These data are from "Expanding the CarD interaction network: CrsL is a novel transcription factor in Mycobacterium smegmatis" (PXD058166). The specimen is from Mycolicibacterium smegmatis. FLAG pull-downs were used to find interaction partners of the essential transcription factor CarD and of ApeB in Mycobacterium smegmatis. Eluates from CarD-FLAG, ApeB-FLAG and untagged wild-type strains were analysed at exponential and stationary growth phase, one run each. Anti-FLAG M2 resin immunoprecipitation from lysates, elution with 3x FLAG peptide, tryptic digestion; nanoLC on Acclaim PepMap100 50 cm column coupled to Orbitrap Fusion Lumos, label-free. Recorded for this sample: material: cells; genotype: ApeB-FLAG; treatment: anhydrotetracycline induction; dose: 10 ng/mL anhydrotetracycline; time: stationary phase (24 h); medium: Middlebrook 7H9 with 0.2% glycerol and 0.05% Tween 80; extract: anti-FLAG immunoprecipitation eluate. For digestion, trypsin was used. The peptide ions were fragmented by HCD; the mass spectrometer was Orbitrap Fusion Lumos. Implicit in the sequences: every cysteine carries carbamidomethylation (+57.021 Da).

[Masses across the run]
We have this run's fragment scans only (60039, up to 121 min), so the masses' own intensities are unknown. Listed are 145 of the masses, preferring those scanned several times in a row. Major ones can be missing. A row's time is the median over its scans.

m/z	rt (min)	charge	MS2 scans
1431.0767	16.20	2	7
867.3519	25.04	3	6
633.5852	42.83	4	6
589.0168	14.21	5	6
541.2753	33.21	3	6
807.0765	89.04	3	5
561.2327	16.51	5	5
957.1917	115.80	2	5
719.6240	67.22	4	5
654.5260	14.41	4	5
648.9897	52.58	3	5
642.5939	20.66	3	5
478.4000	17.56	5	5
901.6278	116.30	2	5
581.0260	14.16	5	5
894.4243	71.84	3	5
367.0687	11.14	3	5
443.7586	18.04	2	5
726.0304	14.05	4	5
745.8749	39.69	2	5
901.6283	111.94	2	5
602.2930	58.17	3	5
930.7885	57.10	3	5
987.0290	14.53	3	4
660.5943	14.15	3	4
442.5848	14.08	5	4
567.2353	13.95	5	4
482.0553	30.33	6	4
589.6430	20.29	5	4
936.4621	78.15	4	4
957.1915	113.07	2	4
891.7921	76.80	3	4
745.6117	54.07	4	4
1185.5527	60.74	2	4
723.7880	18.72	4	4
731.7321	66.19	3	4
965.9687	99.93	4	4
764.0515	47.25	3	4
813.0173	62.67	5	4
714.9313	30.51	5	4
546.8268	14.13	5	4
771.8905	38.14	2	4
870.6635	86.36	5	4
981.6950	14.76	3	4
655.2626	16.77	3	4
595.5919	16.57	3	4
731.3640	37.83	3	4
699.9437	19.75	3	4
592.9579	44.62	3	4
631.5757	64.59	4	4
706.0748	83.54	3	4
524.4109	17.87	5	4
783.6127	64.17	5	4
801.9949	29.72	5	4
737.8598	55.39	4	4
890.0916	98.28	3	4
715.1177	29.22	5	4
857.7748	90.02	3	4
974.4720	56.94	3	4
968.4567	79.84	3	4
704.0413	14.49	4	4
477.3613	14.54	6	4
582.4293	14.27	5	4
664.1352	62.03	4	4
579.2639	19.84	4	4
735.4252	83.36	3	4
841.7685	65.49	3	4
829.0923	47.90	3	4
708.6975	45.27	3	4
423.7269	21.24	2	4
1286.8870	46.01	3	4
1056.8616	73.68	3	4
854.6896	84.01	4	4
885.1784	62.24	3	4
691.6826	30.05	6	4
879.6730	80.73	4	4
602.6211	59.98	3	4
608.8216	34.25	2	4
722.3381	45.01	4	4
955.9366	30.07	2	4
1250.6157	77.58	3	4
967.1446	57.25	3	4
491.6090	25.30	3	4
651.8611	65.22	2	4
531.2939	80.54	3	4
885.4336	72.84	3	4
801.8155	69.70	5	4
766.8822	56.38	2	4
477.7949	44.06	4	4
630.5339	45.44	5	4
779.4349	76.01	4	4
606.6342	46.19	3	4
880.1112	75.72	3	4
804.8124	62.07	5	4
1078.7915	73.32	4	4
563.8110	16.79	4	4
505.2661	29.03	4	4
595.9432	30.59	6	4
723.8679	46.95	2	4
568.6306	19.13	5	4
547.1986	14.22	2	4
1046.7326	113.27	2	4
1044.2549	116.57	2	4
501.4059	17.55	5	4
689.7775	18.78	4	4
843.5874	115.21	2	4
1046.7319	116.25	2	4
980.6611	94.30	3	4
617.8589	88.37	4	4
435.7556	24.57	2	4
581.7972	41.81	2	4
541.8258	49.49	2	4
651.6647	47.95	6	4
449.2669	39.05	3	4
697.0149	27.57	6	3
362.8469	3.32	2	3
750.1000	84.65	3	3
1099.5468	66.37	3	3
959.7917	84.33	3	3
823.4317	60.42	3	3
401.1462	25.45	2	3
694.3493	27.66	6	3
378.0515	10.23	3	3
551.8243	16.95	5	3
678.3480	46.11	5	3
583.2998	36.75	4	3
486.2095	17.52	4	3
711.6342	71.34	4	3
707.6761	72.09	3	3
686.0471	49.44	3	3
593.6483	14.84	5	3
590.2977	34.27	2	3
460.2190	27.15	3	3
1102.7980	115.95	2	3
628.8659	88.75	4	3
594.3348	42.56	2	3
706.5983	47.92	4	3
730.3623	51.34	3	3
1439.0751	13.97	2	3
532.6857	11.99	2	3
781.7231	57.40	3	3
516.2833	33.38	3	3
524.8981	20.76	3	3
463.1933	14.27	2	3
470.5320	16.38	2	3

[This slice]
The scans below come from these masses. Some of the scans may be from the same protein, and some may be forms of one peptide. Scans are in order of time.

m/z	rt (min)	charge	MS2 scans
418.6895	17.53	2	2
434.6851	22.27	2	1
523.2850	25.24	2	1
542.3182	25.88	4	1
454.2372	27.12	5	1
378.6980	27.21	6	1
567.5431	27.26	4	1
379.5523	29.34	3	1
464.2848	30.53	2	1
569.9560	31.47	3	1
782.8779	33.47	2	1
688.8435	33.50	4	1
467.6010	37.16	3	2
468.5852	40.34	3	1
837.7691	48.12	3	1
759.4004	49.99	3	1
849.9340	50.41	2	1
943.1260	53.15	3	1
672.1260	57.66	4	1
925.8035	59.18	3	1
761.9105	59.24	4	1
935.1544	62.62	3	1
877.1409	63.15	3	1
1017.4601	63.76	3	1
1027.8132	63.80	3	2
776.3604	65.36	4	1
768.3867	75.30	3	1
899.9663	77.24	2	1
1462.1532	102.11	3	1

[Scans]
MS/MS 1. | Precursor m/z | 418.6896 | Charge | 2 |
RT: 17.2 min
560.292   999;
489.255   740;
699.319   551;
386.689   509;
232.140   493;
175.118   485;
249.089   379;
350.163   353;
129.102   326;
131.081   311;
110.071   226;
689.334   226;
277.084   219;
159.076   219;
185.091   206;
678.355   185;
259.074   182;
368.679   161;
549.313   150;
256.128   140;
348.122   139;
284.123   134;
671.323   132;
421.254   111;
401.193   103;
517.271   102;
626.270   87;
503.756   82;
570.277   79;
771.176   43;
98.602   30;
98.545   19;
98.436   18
Best hit: M(+15.99)EAAWGR
Estimated confidence: 99%
Assignments:
175.12	y1
232.14	y2
489.26	y4
560.29	y5
689.33	y6
277.08	b2
348.12	b3
401.19	y3-NH3
671.32	y6-H2O
259.07	b2-H2O
284.12	b3-CH4SO
249.09	a2
386.69	parent-CH4SO^2

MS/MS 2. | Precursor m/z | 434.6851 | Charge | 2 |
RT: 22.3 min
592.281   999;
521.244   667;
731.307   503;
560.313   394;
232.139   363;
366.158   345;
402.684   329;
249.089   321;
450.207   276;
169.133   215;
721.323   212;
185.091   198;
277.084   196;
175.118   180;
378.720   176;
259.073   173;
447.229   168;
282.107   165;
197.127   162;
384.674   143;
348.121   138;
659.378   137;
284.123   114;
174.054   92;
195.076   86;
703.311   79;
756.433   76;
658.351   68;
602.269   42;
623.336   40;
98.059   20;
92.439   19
Relative to scan 1, the neutral mass is about 31.99 Da heavier. The peaks in common include scan 1's b2, b3, y1 and y2. Moved by the same mass: scan 1's y4 to 521.24, y5 to 592.28, y6 to 721.32.
Best hit: M(+15.99)EAAW(+31.99)GR
Estimated confidence: 90%
Assignments:
175.12	y1
232.14	y2
450.21	y3
521.24	y4
592.28	y5
721.32	y6
277.08	b2
348.12	b3
703.31	y6-H2O
259.07	b2-H2O
284.12	b3-CH4SO
249.09	a2
402.68	parent-CH4SO^2

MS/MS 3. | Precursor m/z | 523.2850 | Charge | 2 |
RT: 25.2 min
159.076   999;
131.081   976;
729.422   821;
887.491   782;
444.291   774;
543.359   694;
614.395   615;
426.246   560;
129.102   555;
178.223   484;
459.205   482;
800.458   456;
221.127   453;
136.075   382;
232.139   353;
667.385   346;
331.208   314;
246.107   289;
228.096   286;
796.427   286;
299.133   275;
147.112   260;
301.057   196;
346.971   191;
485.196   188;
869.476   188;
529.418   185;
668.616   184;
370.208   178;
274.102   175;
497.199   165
Best hit: SASADAVLVGR
Estimated confidence: 99%
Assignments:
232.14	y2
331.21	y3
444.29	y4
543.36	y5
614.40	y6
729.42	y7
800.46	y8
887.49	y9
159.08	b2
246.11	b3
869.48	y9-H2O
228.10	b3-H2O
299.13	b4-H2O
485.20	b6-H2O
131.08	a2
274.10	internal SAD

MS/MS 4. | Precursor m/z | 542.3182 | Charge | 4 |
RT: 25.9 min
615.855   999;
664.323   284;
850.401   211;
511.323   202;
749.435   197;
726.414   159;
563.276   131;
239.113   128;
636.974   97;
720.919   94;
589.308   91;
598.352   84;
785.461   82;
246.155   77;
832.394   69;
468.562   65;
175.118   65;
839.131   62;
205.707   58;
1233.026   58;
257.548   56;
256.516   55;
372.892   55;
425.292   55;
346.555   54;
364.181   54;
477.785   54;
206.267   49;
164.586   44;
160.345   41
Best hit: ITRPRPPVAQGGPLGASPPAVK
Estimated confidence: 90%
Assignments:
511.32	y5
598.35	y6
726.41	y8
372.89	b10^3
615.86	b12^2
720.92	b14^2
749.44	b15^2

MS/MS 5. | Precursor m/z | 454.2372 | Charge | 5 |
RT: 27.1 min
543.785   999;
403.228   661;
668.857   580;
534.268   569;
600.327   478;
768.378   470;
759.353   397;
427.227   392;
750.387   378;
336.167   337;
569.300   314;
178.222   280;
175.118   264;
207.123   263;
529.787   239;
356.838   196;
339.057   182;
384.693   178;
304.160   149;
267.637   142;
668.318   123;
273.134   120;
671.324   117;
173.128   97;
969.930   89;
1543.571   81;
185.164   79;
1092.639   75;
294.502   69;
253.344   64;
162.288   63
Best hit: IRSERPAFELHYPHMVER
Estimated confidence: 99%
Assignments:
175.12	y1
304.16	y2
403.23	y3
534.27	y4
267.64	y4^2
671.32	y5
336.17	y5^2
768.38	y6
384.69	y6^2
356.84	y8^3
543.79	b9^2
600.33	b10^2
668.86	b11^2
750.39	b12^2

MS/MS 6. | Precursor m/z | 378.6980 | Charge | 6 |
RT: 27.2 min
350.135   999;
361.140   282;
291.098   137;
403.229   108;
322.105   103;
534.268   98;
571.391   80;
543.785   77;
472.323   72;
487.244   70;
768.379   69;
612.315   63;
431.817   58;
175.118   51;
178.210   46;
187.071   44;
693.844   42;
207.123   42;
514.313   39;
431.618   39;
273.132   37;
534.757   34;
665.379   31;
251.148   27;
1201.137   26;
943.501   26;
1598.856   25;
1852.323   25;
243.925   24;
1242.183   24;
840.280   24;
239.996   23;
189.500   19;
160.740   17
The same neutral mass as scan 5, in a different charge state and at about the same time. The peaks in common include that scan's b9^2, y1, y3, y4 and y6.
Best hit: IRSERPAFELHYPHMVER
Estimated confidence: 90%
Assignments:
175.12	y1
403.23	y3
534.27	y4
768.38	y6
534.76	y8^2
543.79	b9^2

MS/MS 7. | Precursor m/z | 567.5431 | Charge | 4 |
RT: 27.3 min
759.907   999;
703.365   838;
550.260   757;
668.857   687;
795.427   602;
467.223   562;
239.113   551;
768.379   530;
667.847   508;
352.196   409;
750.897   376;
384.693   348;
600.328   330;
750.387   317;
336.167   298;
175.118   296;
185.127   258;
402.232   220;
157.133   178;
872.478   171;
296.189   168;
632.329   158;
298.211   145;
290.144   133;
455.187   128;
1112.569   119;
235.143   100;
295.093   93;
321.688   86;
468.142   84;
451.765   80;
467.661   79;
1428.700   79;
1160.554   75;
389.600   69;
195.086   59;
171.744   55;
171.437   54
Same neutral mass as scan 5, at another charge and at about the same time. Recurring here: scan 5's b10^2, b11^2, b12^2, y1, y5^2, y6 and y6^2.
Best hit: IRSERPAFELHYPHMVER
Estimated confidence: 90%
Assignments:
175.12	y1
336.17	y5^2
768.38	y6
384.69	y6^2
321.69	b5^2
600.33	b10^2
668.86	b11^2
750.39	b12^2

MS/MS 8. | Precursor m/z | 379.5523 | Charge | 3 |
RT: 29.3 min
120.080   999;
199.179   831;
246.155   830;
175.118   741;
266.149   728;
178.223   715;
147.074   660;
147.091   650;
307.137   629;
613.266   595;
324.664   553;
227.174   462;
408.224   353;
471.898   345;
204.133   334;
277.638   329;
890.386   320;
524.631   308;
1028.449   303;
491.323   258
Best hit: ILLALHDDAR
Estimated confidence: 85%
Runners-up: something unlisted [15%]
Assignments:
175.12	y1
246.16	y2
613.27	y5
307.14	y5^2
227.17	b2
199.18	a2

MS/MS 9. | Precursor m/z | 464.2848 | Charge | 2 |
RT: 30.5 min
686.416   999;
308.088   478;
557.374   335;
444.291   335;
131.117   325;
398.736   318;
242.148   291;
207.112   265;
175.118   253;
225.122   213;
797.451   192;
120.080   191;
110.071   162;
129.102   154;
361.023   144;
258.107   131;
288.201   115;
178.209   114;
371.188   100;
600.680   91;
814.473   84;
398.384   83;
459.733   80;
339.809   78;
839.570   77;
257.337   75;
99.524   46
Best hit: LQEIGVIR
Estimated confidence: 99%
Assignments:
175.12	y1
288.20	y2
444.29	y4
557.37	y5
686.42	y6
814.47	y7
242.15	b2
371.19	b3
797.45	y7-NH3
398.74	y7-H2O^2
225.12	b2-NH3
258.11	internal QE

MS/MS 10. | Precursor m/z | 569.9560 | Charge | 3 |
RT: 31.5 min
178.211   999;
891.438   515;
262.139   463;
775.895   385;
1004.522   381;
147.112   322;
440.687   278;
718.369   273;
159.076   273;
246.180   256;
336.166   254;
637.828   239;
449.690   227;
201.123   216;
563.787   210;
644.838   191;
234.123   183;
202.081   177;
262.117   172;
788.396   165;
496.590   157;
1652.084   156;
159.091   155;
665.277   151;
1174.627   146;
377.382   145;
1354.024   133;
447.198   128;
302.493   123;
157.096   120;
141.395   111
Best hit: SANFNAVIGESEKDVK
Estimated confidence: 99%
Assignments:
147.11	y1
246.18	y2
891.44	y8
1004.52	y9
1174.63	y11
644.84	y12^2
718.37	y13^2
159.08	b2
447.20	internal ANFN

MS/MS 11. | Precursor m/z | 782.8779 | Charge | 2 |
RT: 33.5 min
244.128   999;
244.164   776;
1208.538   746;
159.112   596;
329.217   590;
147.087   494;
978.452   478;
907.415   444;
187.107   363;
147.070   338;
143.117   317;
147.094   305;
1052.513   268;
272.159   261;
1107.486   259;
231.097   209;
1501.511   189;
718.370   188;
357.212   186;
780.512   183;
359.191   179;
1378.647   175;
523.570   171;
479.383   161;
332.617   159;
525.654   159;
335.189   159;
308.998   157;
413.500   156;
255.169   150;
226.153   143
Best hit: SVGITEANSAEFDPK
Estimated confidence: 99%
Assignments:
244.16	y2
359.19	y3
907.42	y8
978.45	y9
1107.49	y10
1208.54	y11
1378.65	y13
187.11	b2
244.13	b3
357.21	b4
226.15	y2-H2O
159.11	a2
329.22	a4
231.10	internal TE
272.16	internal GIT

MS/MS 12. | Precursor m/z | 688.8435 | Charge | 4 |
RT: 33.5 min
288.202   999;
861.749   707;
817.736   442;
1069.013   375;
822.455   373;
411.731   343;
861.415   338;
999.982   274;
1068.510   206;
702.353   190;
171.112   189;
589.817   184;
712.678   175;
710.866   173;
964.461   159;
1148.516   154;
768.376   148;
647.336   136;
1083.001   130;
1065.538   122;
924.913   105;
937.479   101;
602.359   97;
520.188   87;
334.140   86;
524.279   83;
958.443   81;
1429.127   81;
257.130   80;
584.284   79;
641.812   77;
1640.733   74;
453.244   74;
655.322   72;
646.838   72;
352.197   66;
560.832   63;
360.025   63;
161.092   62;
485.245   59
Best hit: GLMTTIHAYTQDQNLQDGPHKDLR
Estimated confidence: 99%
Assignments:
288.20	y2
822.46	y7
411.73	y7^2
937.48	y8
1065.54	y9
589.82	y10^2
646.84	y11^2
710.87	y12^2
768.38	y13^2
964.46	y16^2
999.98	y17^2
1068.51	y18^2
712.68	y18^3
817.74	y21^3
861.42	y22^3
171.11	b2
702.35	y12-NH3^2
334.14	internal MTT
352.20	internal TIH
453.24	internal TTIH
861.75	y22^3 13C
1069.01	y18^2 13C

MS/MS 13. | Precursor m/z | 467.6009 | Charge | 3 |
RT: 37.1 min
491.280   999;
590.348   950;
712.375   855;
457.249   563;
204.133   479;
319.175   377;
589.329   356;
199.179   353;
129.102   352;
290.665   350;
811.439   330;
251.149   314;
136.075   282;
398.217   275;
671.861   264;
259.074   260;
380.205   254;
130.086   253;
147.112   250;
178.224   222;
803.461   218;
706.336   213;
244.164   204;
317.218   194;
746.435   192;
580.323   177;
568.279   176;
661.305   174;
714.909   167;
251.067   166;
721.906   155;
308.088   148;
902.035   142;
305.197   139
Best hit: HLFVTGGVVSSLGK
Estimated confidence: 99%
Assignments:
147.11	y1
204.13	y2
317.22	y3
491.28	y5
590.35	y6
746.44	y8
803.46	y9
251.15	b2
398.22	b3
712.38	b7
811.44	b8
129.10	y1-H2O
130.09	y1-NH3
380.21	b3-H2O
580.32	b5-H2O
290.67	b5-H2O^2
319.18	b6-H2O^2

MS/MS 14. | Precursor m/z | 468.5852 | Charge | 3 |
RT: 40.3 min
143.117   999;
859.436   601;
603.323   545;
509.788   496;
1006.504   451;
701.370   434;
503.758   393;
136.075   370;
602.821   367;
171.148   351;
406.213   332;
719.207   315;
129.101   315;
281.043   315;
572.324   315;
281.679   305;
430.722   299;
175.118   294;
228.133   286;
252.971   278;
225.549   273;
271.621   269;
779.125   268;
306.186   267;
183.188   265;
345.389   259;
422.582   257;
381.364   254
Best hit: AVQVFSAEHFLR
Estimated confidence: 90%
Assignments:
175.12	y1
572.32	y4
701.37	y5
859.44	y7
1006.50	y8
503.76	y8^2
143.12	a2

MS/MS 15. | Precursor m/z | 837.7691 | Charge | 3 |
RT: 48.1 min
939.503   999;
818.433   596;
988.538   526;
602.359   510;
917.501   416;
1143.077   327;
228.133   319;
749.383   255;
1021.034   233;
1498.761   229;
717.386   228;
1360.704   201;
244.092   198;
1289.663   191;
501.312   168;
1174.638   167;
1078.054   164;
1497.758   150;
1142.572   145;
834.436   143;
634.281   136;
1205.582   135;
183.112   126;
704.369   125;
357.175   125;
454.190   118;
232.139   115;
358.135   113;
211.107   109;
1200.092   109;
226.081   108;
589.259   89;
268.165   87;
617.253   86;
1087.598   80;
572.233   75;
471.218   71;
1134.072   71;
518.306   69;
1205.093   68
Best hit: LNENYPLGIHADSVAVTDTGLVGR
Estimated confidence: 99%
Assignments:
232.14	y2
501.31	y5
602.36	y6
717.39	y7
818.43	y8
917.50	y9
988.54	y10
1087.60	y11
1174.64	y12
1289.66	y13
1360.70	y14
1497.76	y15
749.38	y15^2
834.44	y17^2
939.50	y19^2
1021.03	y20^2
1078.05	y21^2
1142.57	y22^2
228.13	b2
357.18	b3
471.22	b4
634.28	b5
1134.07	y22-NH3^2
211.11	b2-NH3
454.19	b4-NH3
617.25	b5-NH3
1205.58	b11-NH3
226.08	internal NE-H2O
244.09	internal NE
268.17	internal PLG
358.14	internal NEN
518.31	internal PLGIH
1143.08	y22^2 13C
1498.76	y15 13C

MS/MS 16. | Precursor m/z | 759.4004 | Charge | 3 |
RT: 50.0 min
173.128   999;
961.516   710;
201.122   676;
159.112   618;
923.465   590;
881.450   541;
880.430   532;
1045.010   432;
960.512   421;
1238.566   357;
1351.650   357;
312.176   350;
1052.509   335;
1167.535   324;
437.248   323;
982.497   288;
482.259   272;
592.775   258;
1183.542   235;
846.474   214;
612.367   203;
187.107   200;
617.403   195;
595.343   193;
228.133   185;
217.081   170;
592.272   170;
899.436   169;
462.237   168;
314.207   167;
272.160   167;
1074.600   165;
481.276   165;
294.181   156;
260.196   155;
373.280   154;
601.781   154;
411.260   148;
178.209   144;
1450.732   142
Best hit: SLISNPTLVLADEPTANLDHR
Estimated confidence: 99%
Assignments:
312.18	y2
923.47	y8
462.24	y8^2
1052.51	y9
1167.54	y10
1238.57	y11
1351.65	y12
1450.73	y13
881.45	y16^2
201.12	b2
314.21	b3
173.13	a2
228.13	internal NL
411.26	internal PTLV

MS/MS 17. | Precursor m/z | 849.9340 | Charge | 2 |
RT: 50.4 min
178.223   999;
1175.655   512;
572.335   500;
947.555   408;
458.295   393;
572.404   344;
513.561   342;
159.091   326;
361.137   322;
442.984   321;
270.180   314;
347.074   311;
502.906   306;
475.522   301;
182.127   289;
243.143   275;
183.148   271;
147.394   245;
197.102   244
Best hit: STGDYDIYLVNPTIK
Estimated confidence: 90%
Assignments:
458.30	y4
572.34	y5
947.56	y8
1175.66	y10
361.14	b4

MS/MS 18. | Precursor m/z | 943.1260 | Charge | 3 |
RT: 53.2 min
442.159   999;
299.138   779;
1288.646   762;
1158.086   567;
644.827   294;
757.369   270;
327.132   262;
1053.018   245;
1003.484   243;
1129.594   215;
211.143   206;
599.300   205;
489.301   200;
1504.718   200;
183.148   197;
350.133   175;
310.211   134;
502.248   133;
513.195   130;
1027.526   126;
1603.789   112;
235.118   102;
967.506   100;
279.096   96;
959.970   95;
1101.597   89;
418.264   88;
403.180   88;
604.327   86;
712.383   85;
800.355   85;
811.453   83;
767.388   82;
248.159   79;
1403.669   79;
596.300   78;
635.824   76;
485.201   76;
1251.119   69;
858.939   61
Best hit: YYDAPIVSSDIVTDPHSSLYDAGLTK
Estimated confidence: 99%
Assignments:
248.16	y2
418.26	y4
489.30	y5
604.33	y6
767.39	y7
967.51	y9
596.30	y11^2
1288.65	y12
644.83	y12^2
1403.67	y13
1504.72	y14
1603.79	y15
858.94	y16^2
959.97	y18^2
1003.48	y19^2
1053.02	y20^2
1158.09	y22^2
1251.12	y24^2
327.13	b2
442.16	b3
513.20	b4
635.82	y12-H2O^2
299.14	a2
485.20	a4
183.15	internal PI-CO
211.14	internal PI
235.12	internal PH
279.10	internal YD
310.21	internal PIV
350.13	internal YDA
403.18	internal SSDI
599.30	internal PIVSSD

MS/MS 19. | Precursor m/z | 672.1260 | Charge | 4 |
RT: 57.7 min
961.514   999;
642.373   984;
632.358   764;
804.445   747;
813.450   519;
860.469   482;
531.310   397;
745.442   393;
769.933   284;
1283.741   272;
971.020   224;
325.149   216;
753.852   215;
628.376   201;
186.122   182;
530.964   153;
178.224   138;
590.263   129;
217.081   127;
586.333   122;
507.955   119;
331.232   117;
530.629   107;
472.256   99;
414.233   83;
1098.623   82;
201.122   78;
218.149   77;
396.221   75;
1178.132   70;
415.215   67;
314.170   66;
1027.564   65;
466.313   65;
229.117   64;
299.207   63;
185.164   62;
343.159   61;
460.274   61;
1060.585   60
Best hit: GKLDGYALRVPIPTGSVTDLTAELAK
Estimated confidence: 99%
Assignments:
218.15	y2
331.23	y3
460.27	y4
531.31	y5
632.36	y6
745.44	y7
860.47	y8
961.51	y9
1060.59	y10
186.12	b2
299.21	b3
414.23	b4
1283.74	b12
642.37	b12^2
769.93	b15^2
813.45	b16^2
971.02	b19^2
1027.56	b20^2
1178.13	b23^2
201.12	y2-NH3
472.26	y9-H2O^2
396.22	b4-H2O
804.45	b16-H2O^2
217.08	internal TD
229.12	internal LD
314.17	internal AEL
343.16	internal PTGS
415.22	internal LTAE
466.31	internal LRVP

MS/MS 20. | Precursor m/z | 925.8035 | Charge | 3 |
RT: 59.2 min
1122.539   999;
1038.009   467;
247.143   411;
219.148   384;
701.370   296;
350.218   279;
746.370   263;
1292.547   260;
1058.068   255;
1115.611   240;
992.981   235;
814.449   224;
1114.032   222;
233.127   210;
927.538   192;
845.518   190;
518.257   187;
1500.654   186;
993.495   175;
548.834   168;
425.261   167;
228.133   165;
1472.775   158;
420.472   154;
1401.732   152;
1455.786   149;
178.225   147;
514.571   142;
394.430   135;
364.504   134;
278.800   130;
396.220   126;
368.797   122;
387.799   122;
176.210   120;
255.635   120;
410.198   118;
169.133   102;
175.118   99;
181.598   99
Best hit: FVVENLNADSDVAGTQTSLIFEHLR
Estimated confidence: 90%
Assignments:
175.12	y1
425.26	y3
701.37	y5
814.45	y6
927.54	y7
1115.61	y9
1401.73	y12
1472.78	y13
247.14	b2
219.15	a2
228.13	internal VAG

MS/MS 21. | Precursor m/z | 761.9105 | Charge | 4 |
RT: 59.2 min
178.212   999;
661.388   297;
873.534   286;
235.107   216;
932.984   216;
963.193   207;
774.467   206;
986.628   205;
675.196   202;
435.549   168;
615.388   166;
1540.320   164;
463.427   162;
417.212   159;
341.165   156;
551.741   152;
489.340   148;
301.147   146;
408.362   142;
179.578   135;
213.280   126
Best hit: FDSILGRLPQDVSLEGDDTIVIGDTKIK
Estimated confidence: 60%
Runners-up: something unlisted [40%]
Assignments:
489.34	y4
661.39	y6
774.47	y7
873.53	y8
986.63	y9
235.11	a2

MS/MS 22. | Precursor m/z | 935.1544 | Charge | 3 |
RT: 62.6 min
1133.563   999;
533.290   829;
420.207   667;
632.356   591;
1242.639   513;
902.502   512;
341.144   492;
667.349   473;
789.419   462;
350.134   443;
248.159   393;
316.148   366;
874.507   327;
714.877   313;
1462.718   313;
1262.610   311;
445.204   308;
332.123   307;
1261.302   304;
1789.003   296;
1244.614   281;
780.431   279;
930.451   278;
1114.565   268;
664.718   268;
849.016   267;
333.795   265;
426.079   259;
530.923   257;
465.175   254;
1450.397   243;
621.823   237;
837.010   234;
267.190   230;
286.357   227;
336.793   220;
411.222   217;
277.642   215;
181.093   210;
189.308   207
Best hit: FDSILGRLPQDVSLEGDDTIVIGDTK
Estimated confidence: 99%
Assignments:
248.16	y2
420.21	y4
533.29	y5
632.36	y6
1133.56	y11
1262.61	y12
1462.72	y14
1114.57	y21^2
350.13	b3
789.42	b7
902.50	b8
1242.64	b11
621.82	b11^2
714.88	b13^2
332.12	b3-H2O
445.20	b4-H2O
874.51	a8
316.15	internal DSI
341.14	internal PQD

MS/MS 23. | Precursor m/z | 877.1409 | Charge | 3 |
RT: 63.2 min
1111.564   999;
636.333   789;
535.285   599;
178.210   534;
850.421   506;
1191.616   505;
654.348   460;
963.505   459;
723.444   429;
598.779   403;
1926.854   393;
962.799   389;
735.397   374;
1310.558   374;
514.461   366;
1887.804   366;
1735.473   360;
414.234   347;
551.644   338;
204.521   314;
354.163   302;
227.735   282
Best hit: VTARPVVTDGDLTLEVLDVTGPFSK
Estimated confidence: 90%
Assignments:
535.29	y5
636.33	y6
735.40	y7
850.42	y8
963.51	y9
1191.62	y11
723.44	b7
1111.56	b11
654.35	b13-H2O^2

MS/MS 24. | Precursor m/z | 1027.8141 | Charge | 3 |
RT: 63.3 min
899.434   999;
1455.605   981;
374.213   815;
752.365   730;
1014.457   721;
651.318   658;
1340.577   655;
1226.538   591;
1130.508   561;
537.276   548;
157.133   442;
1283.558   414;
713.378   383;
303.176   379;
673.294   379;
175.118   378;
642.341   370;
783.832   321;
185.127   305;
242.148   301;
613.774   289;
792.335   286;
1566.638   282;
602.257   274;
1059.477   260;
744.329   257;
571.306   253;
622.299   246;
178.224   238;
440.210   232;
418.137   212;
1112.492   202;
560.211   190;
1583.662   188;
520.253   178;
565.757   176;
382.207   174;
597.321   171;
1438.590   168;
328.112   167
Best hit: ALESGLAAGECAIAALQN(+0.98)GGPDDFTNYAQR
Estimated confidence: 99%
Assignments:
175.12	y1
303.18	y2
374.21	y3
537.28	y4
651.32	y5
752.37	y6
1014.46	y8
1226.54	y10
613.77	y10^2
1283.56	y11
1340.58	y12
1455.61	y13
1583.66	y14
792.34	y14^2
185.13	b2
571.31	b6
642.34	b7
713.38	b8
899.43	b10
1059.48	b11
1130.51	b12
520.25	y4-NH3
1438.59	y13-NH3
1566.64	y14-NH3
440.21	b5-H2O
1112.49	b12-H2O
157.13	a2
242.15	internal LQ
328.11	internal PDD
418.14	internal AGEC

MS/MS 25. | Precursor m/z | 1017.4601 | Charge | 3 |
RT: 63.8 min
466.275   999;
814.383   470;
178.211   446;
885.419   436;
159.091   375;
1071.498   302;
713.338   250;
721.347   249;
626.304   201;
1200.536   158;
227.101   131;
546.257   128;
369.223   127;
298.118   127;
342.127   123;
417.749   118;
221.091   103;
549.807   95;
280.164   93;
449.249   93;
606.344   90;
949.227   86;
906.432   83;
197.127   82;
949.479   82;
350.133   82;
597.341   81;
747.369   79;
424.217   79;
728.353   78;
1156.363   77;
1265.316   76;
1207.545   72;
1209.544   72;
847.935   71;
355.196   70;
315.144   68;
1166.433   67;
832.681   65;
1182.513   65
Best hit: YGEPVTVDDPWGYGNSLEWATSCPPPR
Estimated confidence: 90%
Assignments:
369.22	y3
466.28	y4
626.30	y5
713.34	y6
814.38	y7
885.42	y8
1071.50	y9
1200.54	y10
221.09	b2
350.13	b3
546.26	b5
449.25	y4-NH3
728.35	b7-H2O
197.13	internal PV
227.10	internal EP
159.09	imm(W)

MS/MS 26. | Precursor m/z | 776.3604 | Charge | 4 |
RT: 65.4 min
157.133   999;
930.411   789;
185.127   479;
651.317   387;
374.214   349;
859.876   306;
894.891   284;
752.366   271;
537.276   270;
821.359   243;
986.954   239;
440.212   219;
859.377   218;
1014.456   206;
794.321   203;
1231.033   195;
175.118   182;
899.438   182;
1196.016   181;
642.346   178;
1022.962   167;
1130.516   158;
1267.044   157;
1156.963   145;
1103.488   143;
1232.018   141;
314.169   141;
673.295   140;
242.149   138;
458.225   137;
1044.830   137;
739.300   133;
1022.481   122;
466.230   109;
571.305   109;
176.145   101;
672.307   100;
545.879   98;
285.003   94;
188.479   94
Compared with scan 24, this peptide measures about 20.99 Da heavier. The peaks in common include that scan's b10, b12, y1, y3, y4, y5, y6 and y8.
Best hit: ALESGLAAGECAIAALQNGGPDDFTNYAQR + a sodium ion in place of a proton (+21.982 Da) (site open)
Estimated confidence: 90%
Assignments:
175.12	y1
374.21	y3
537.28	y4
651.32	y5
752.37	y6
1014.46	y8
859.38	y15^2
894.89	y16^2
930.41	y17^2
986.95	y18^2
1022.48	y19^2
1231.03	y23^2
185.13	b2
314.17	b3
458.23	b5
571.31	b6
642.35	b7
899.44	b10
1130.52	b12
794.32	y14-NH3^2
440.21	b5-H2O
157.13	a2
242.15	internal LQ
859.88	y15^2 13C

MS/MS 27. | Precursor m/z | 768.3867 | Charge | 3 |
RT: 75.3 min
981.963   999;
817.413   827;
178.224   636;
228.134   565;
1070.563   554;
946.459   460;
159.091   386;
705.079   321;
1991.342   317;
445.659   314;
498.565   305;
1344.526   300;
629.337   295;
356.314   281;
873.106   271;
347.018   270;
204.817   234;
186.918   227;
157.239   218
Best hit: LNLPFRDVDWTEWDDLLR
Estimated confidence: 90%
Assignments:
817.41	y6
946.46	y7
981.96	y15^2
228.13	b2
1070.56	b9
159.09	imm(W)

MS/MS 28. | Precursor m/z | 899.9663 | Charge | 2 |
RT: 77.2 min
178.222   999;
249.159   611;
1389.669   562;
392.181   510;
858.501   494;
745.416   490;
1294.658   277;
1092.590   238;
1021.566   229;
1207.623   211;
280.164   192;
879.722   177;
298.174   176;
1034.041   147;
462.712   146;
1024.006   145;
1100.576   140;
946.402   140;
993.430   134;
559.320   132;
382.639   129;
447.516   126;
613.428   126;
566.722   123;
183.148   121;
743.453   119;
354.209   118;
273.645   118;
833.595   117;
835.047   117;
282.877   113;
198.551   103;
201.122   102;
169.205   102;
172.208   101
Best hit: YIDLSDAYLSVAEALR
Estimated confidence: 99%
Assignments:
559.32	y5
745.42	y7
858.50	y8
1021.57	y9
1092.59	y10
1207.62	y11
1294.66	y12
392.18	b3
249.16	a2
201.12	internal LS

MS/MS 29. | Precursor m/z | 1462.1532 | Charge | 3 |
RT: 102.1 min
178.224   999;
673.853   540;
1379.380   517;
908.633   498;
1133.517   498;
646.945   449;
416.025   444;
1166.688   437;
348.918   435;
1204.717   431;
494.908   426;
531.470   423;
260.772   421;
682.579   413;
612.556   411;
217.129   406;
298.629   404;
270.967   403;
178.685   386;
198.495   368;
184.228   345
Best hit: no peptide assigned

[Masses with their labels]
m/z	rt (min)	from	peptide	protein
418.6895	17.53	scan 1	M(+15.99)EAAWGR	Geranylgeranyl reductase (I7G7T9)
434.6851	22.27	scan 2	M(+15.99)EAAW(+31.99)GR	Geranylgeranyl reductase (I7G7T9)
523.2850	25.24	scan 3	SASADAVLVGR	Conserved transmembrane protein (I7GFI8)
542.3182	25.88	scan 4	ITRPRPPVAQGGPLGASPPAVK	DUF2993 domain-containing protein (I7G796)
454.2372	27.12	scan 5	IRSERPAFELHYPHMVER	ctaD
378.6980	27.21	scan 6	IRSERPAFELHYPHMVER	ctaD
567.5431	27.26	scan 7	IRSERPAFELHYPHMVER	ctaD
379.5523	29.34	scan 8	ILLALHDDAR	aldR
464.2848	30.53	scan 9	LQEIGVIR	aldR
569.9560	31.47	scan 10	SANFNAVIGESEKDVK	Luciferase-like protein (I7GFN4)
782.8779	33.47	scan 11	SVGITEANSAEFDPK	pyrG
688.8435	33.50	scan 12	GLMTTIHAYTQDQNLQDGPHKDLR	gapA
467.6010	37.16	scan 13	HLFVTGGVVSSLGK	pyrG
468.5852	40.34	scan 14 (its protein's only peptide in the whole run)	AVQVFSAEHFLR	Regulatory protein (A0R282) (rests on one peptide)
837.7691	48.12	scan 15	LNENYPLGIHADSVAVTDTGLVGR	DUF2993 domain-containing protein (I7G796)
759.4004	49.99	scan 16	SLISNPTLVLADEPTANLDHR	ABC transporter related protein (I7FJL6)
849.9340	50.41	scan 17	STGDYDIYLVNPTIK	CoA binding domain protein (I7FVU5)
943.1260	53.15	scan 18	YYDAPIVSSDIVTDPHSSLYDAGLTK	gapA
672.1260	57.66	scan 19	GKLDGYALRVPIPTGSVTDLTAELAK	gapA
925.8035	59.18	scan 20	FVVENLNADSDVAGTQTSLIFEHLR	aldR
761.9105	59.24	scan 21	FDSILGRLPQDVSLEGDDTIVIGDTKIK (uncertain)	gapA, if the peptide is right
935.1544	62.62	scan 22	FDSILGRLPQDVSLEGDDTIVIGDTK	gapA
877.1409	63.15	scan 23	VTARPVVTDGDLTLEVLDVTGPFSK	DUF2993 domain-containing protein (I7G796)
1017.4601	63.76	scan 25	YGEPVTVDDPWGYGNSLEWATSCPPPR	ctaD
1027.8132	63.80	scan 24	ALESGLAAGECAIAALQN(+0.98)GGPDDFTNYAQR	Geranylgeranyl reductase (I7G7T9)
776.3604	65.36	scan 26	ALESGLAAGECAIAALQNGGPDDFTNYAQR with a sodium ion in place of a proton (+21.982 Da) (unlocalised)	Geranylgeranyl reductase (I7G7T9)
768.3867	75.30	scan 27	LNLPFRDVDWTEWDDLLR	pyrG
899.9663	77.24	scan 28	YIDLSDAYLSVAEALR	pyrG
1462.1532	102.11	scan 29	no label	-

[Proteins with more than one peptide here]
- Scans 1, 2, 24 and 26: 2 peptides of Geranylgeranyl reductase (MSMEI_0998, I7G7T9). These scans cover residues 308-344 of its 395 residues.
- Scans 4, 15 and 23: 3 peptides of DUF2993 domain-containing protein (MSMEI_2063, I7G796). These scans cover residues 89-110, 271-295 and 309-332 of its 352 residues.
- Scans 5, 6, 7 and 25: 2 peptides of Cytochrome c oxidase subunit 1 (ctaD, I7G2W4). These scans cover residues 10-36 and 45-62 of its 84 residues.
- Scans 8, 9 and 20: 3 peptides of HTH-type transcriptional regulator AldR (aldR, A0QVQ9). These scans cover residues 31-40, 64-71 and 142-166 of its 171 residues.
- Scans 11, 13, 27 and 28: 4 peptides of CTP synthase (pyrG, A0QYQ7). These scans cover residues 14-27, 279-296, 313-328 and 409-423 of its 590 residues.
- Scans 12, 18, 19 and 22: 4 peptides of Glyceraldehyde-3-phosphate dehydrogenase (gapA, A0QWW2). These scans cover residues 53-78, 180-203, 232-257 and 282-307 of its 340 residues. Scan 21 may belong here too.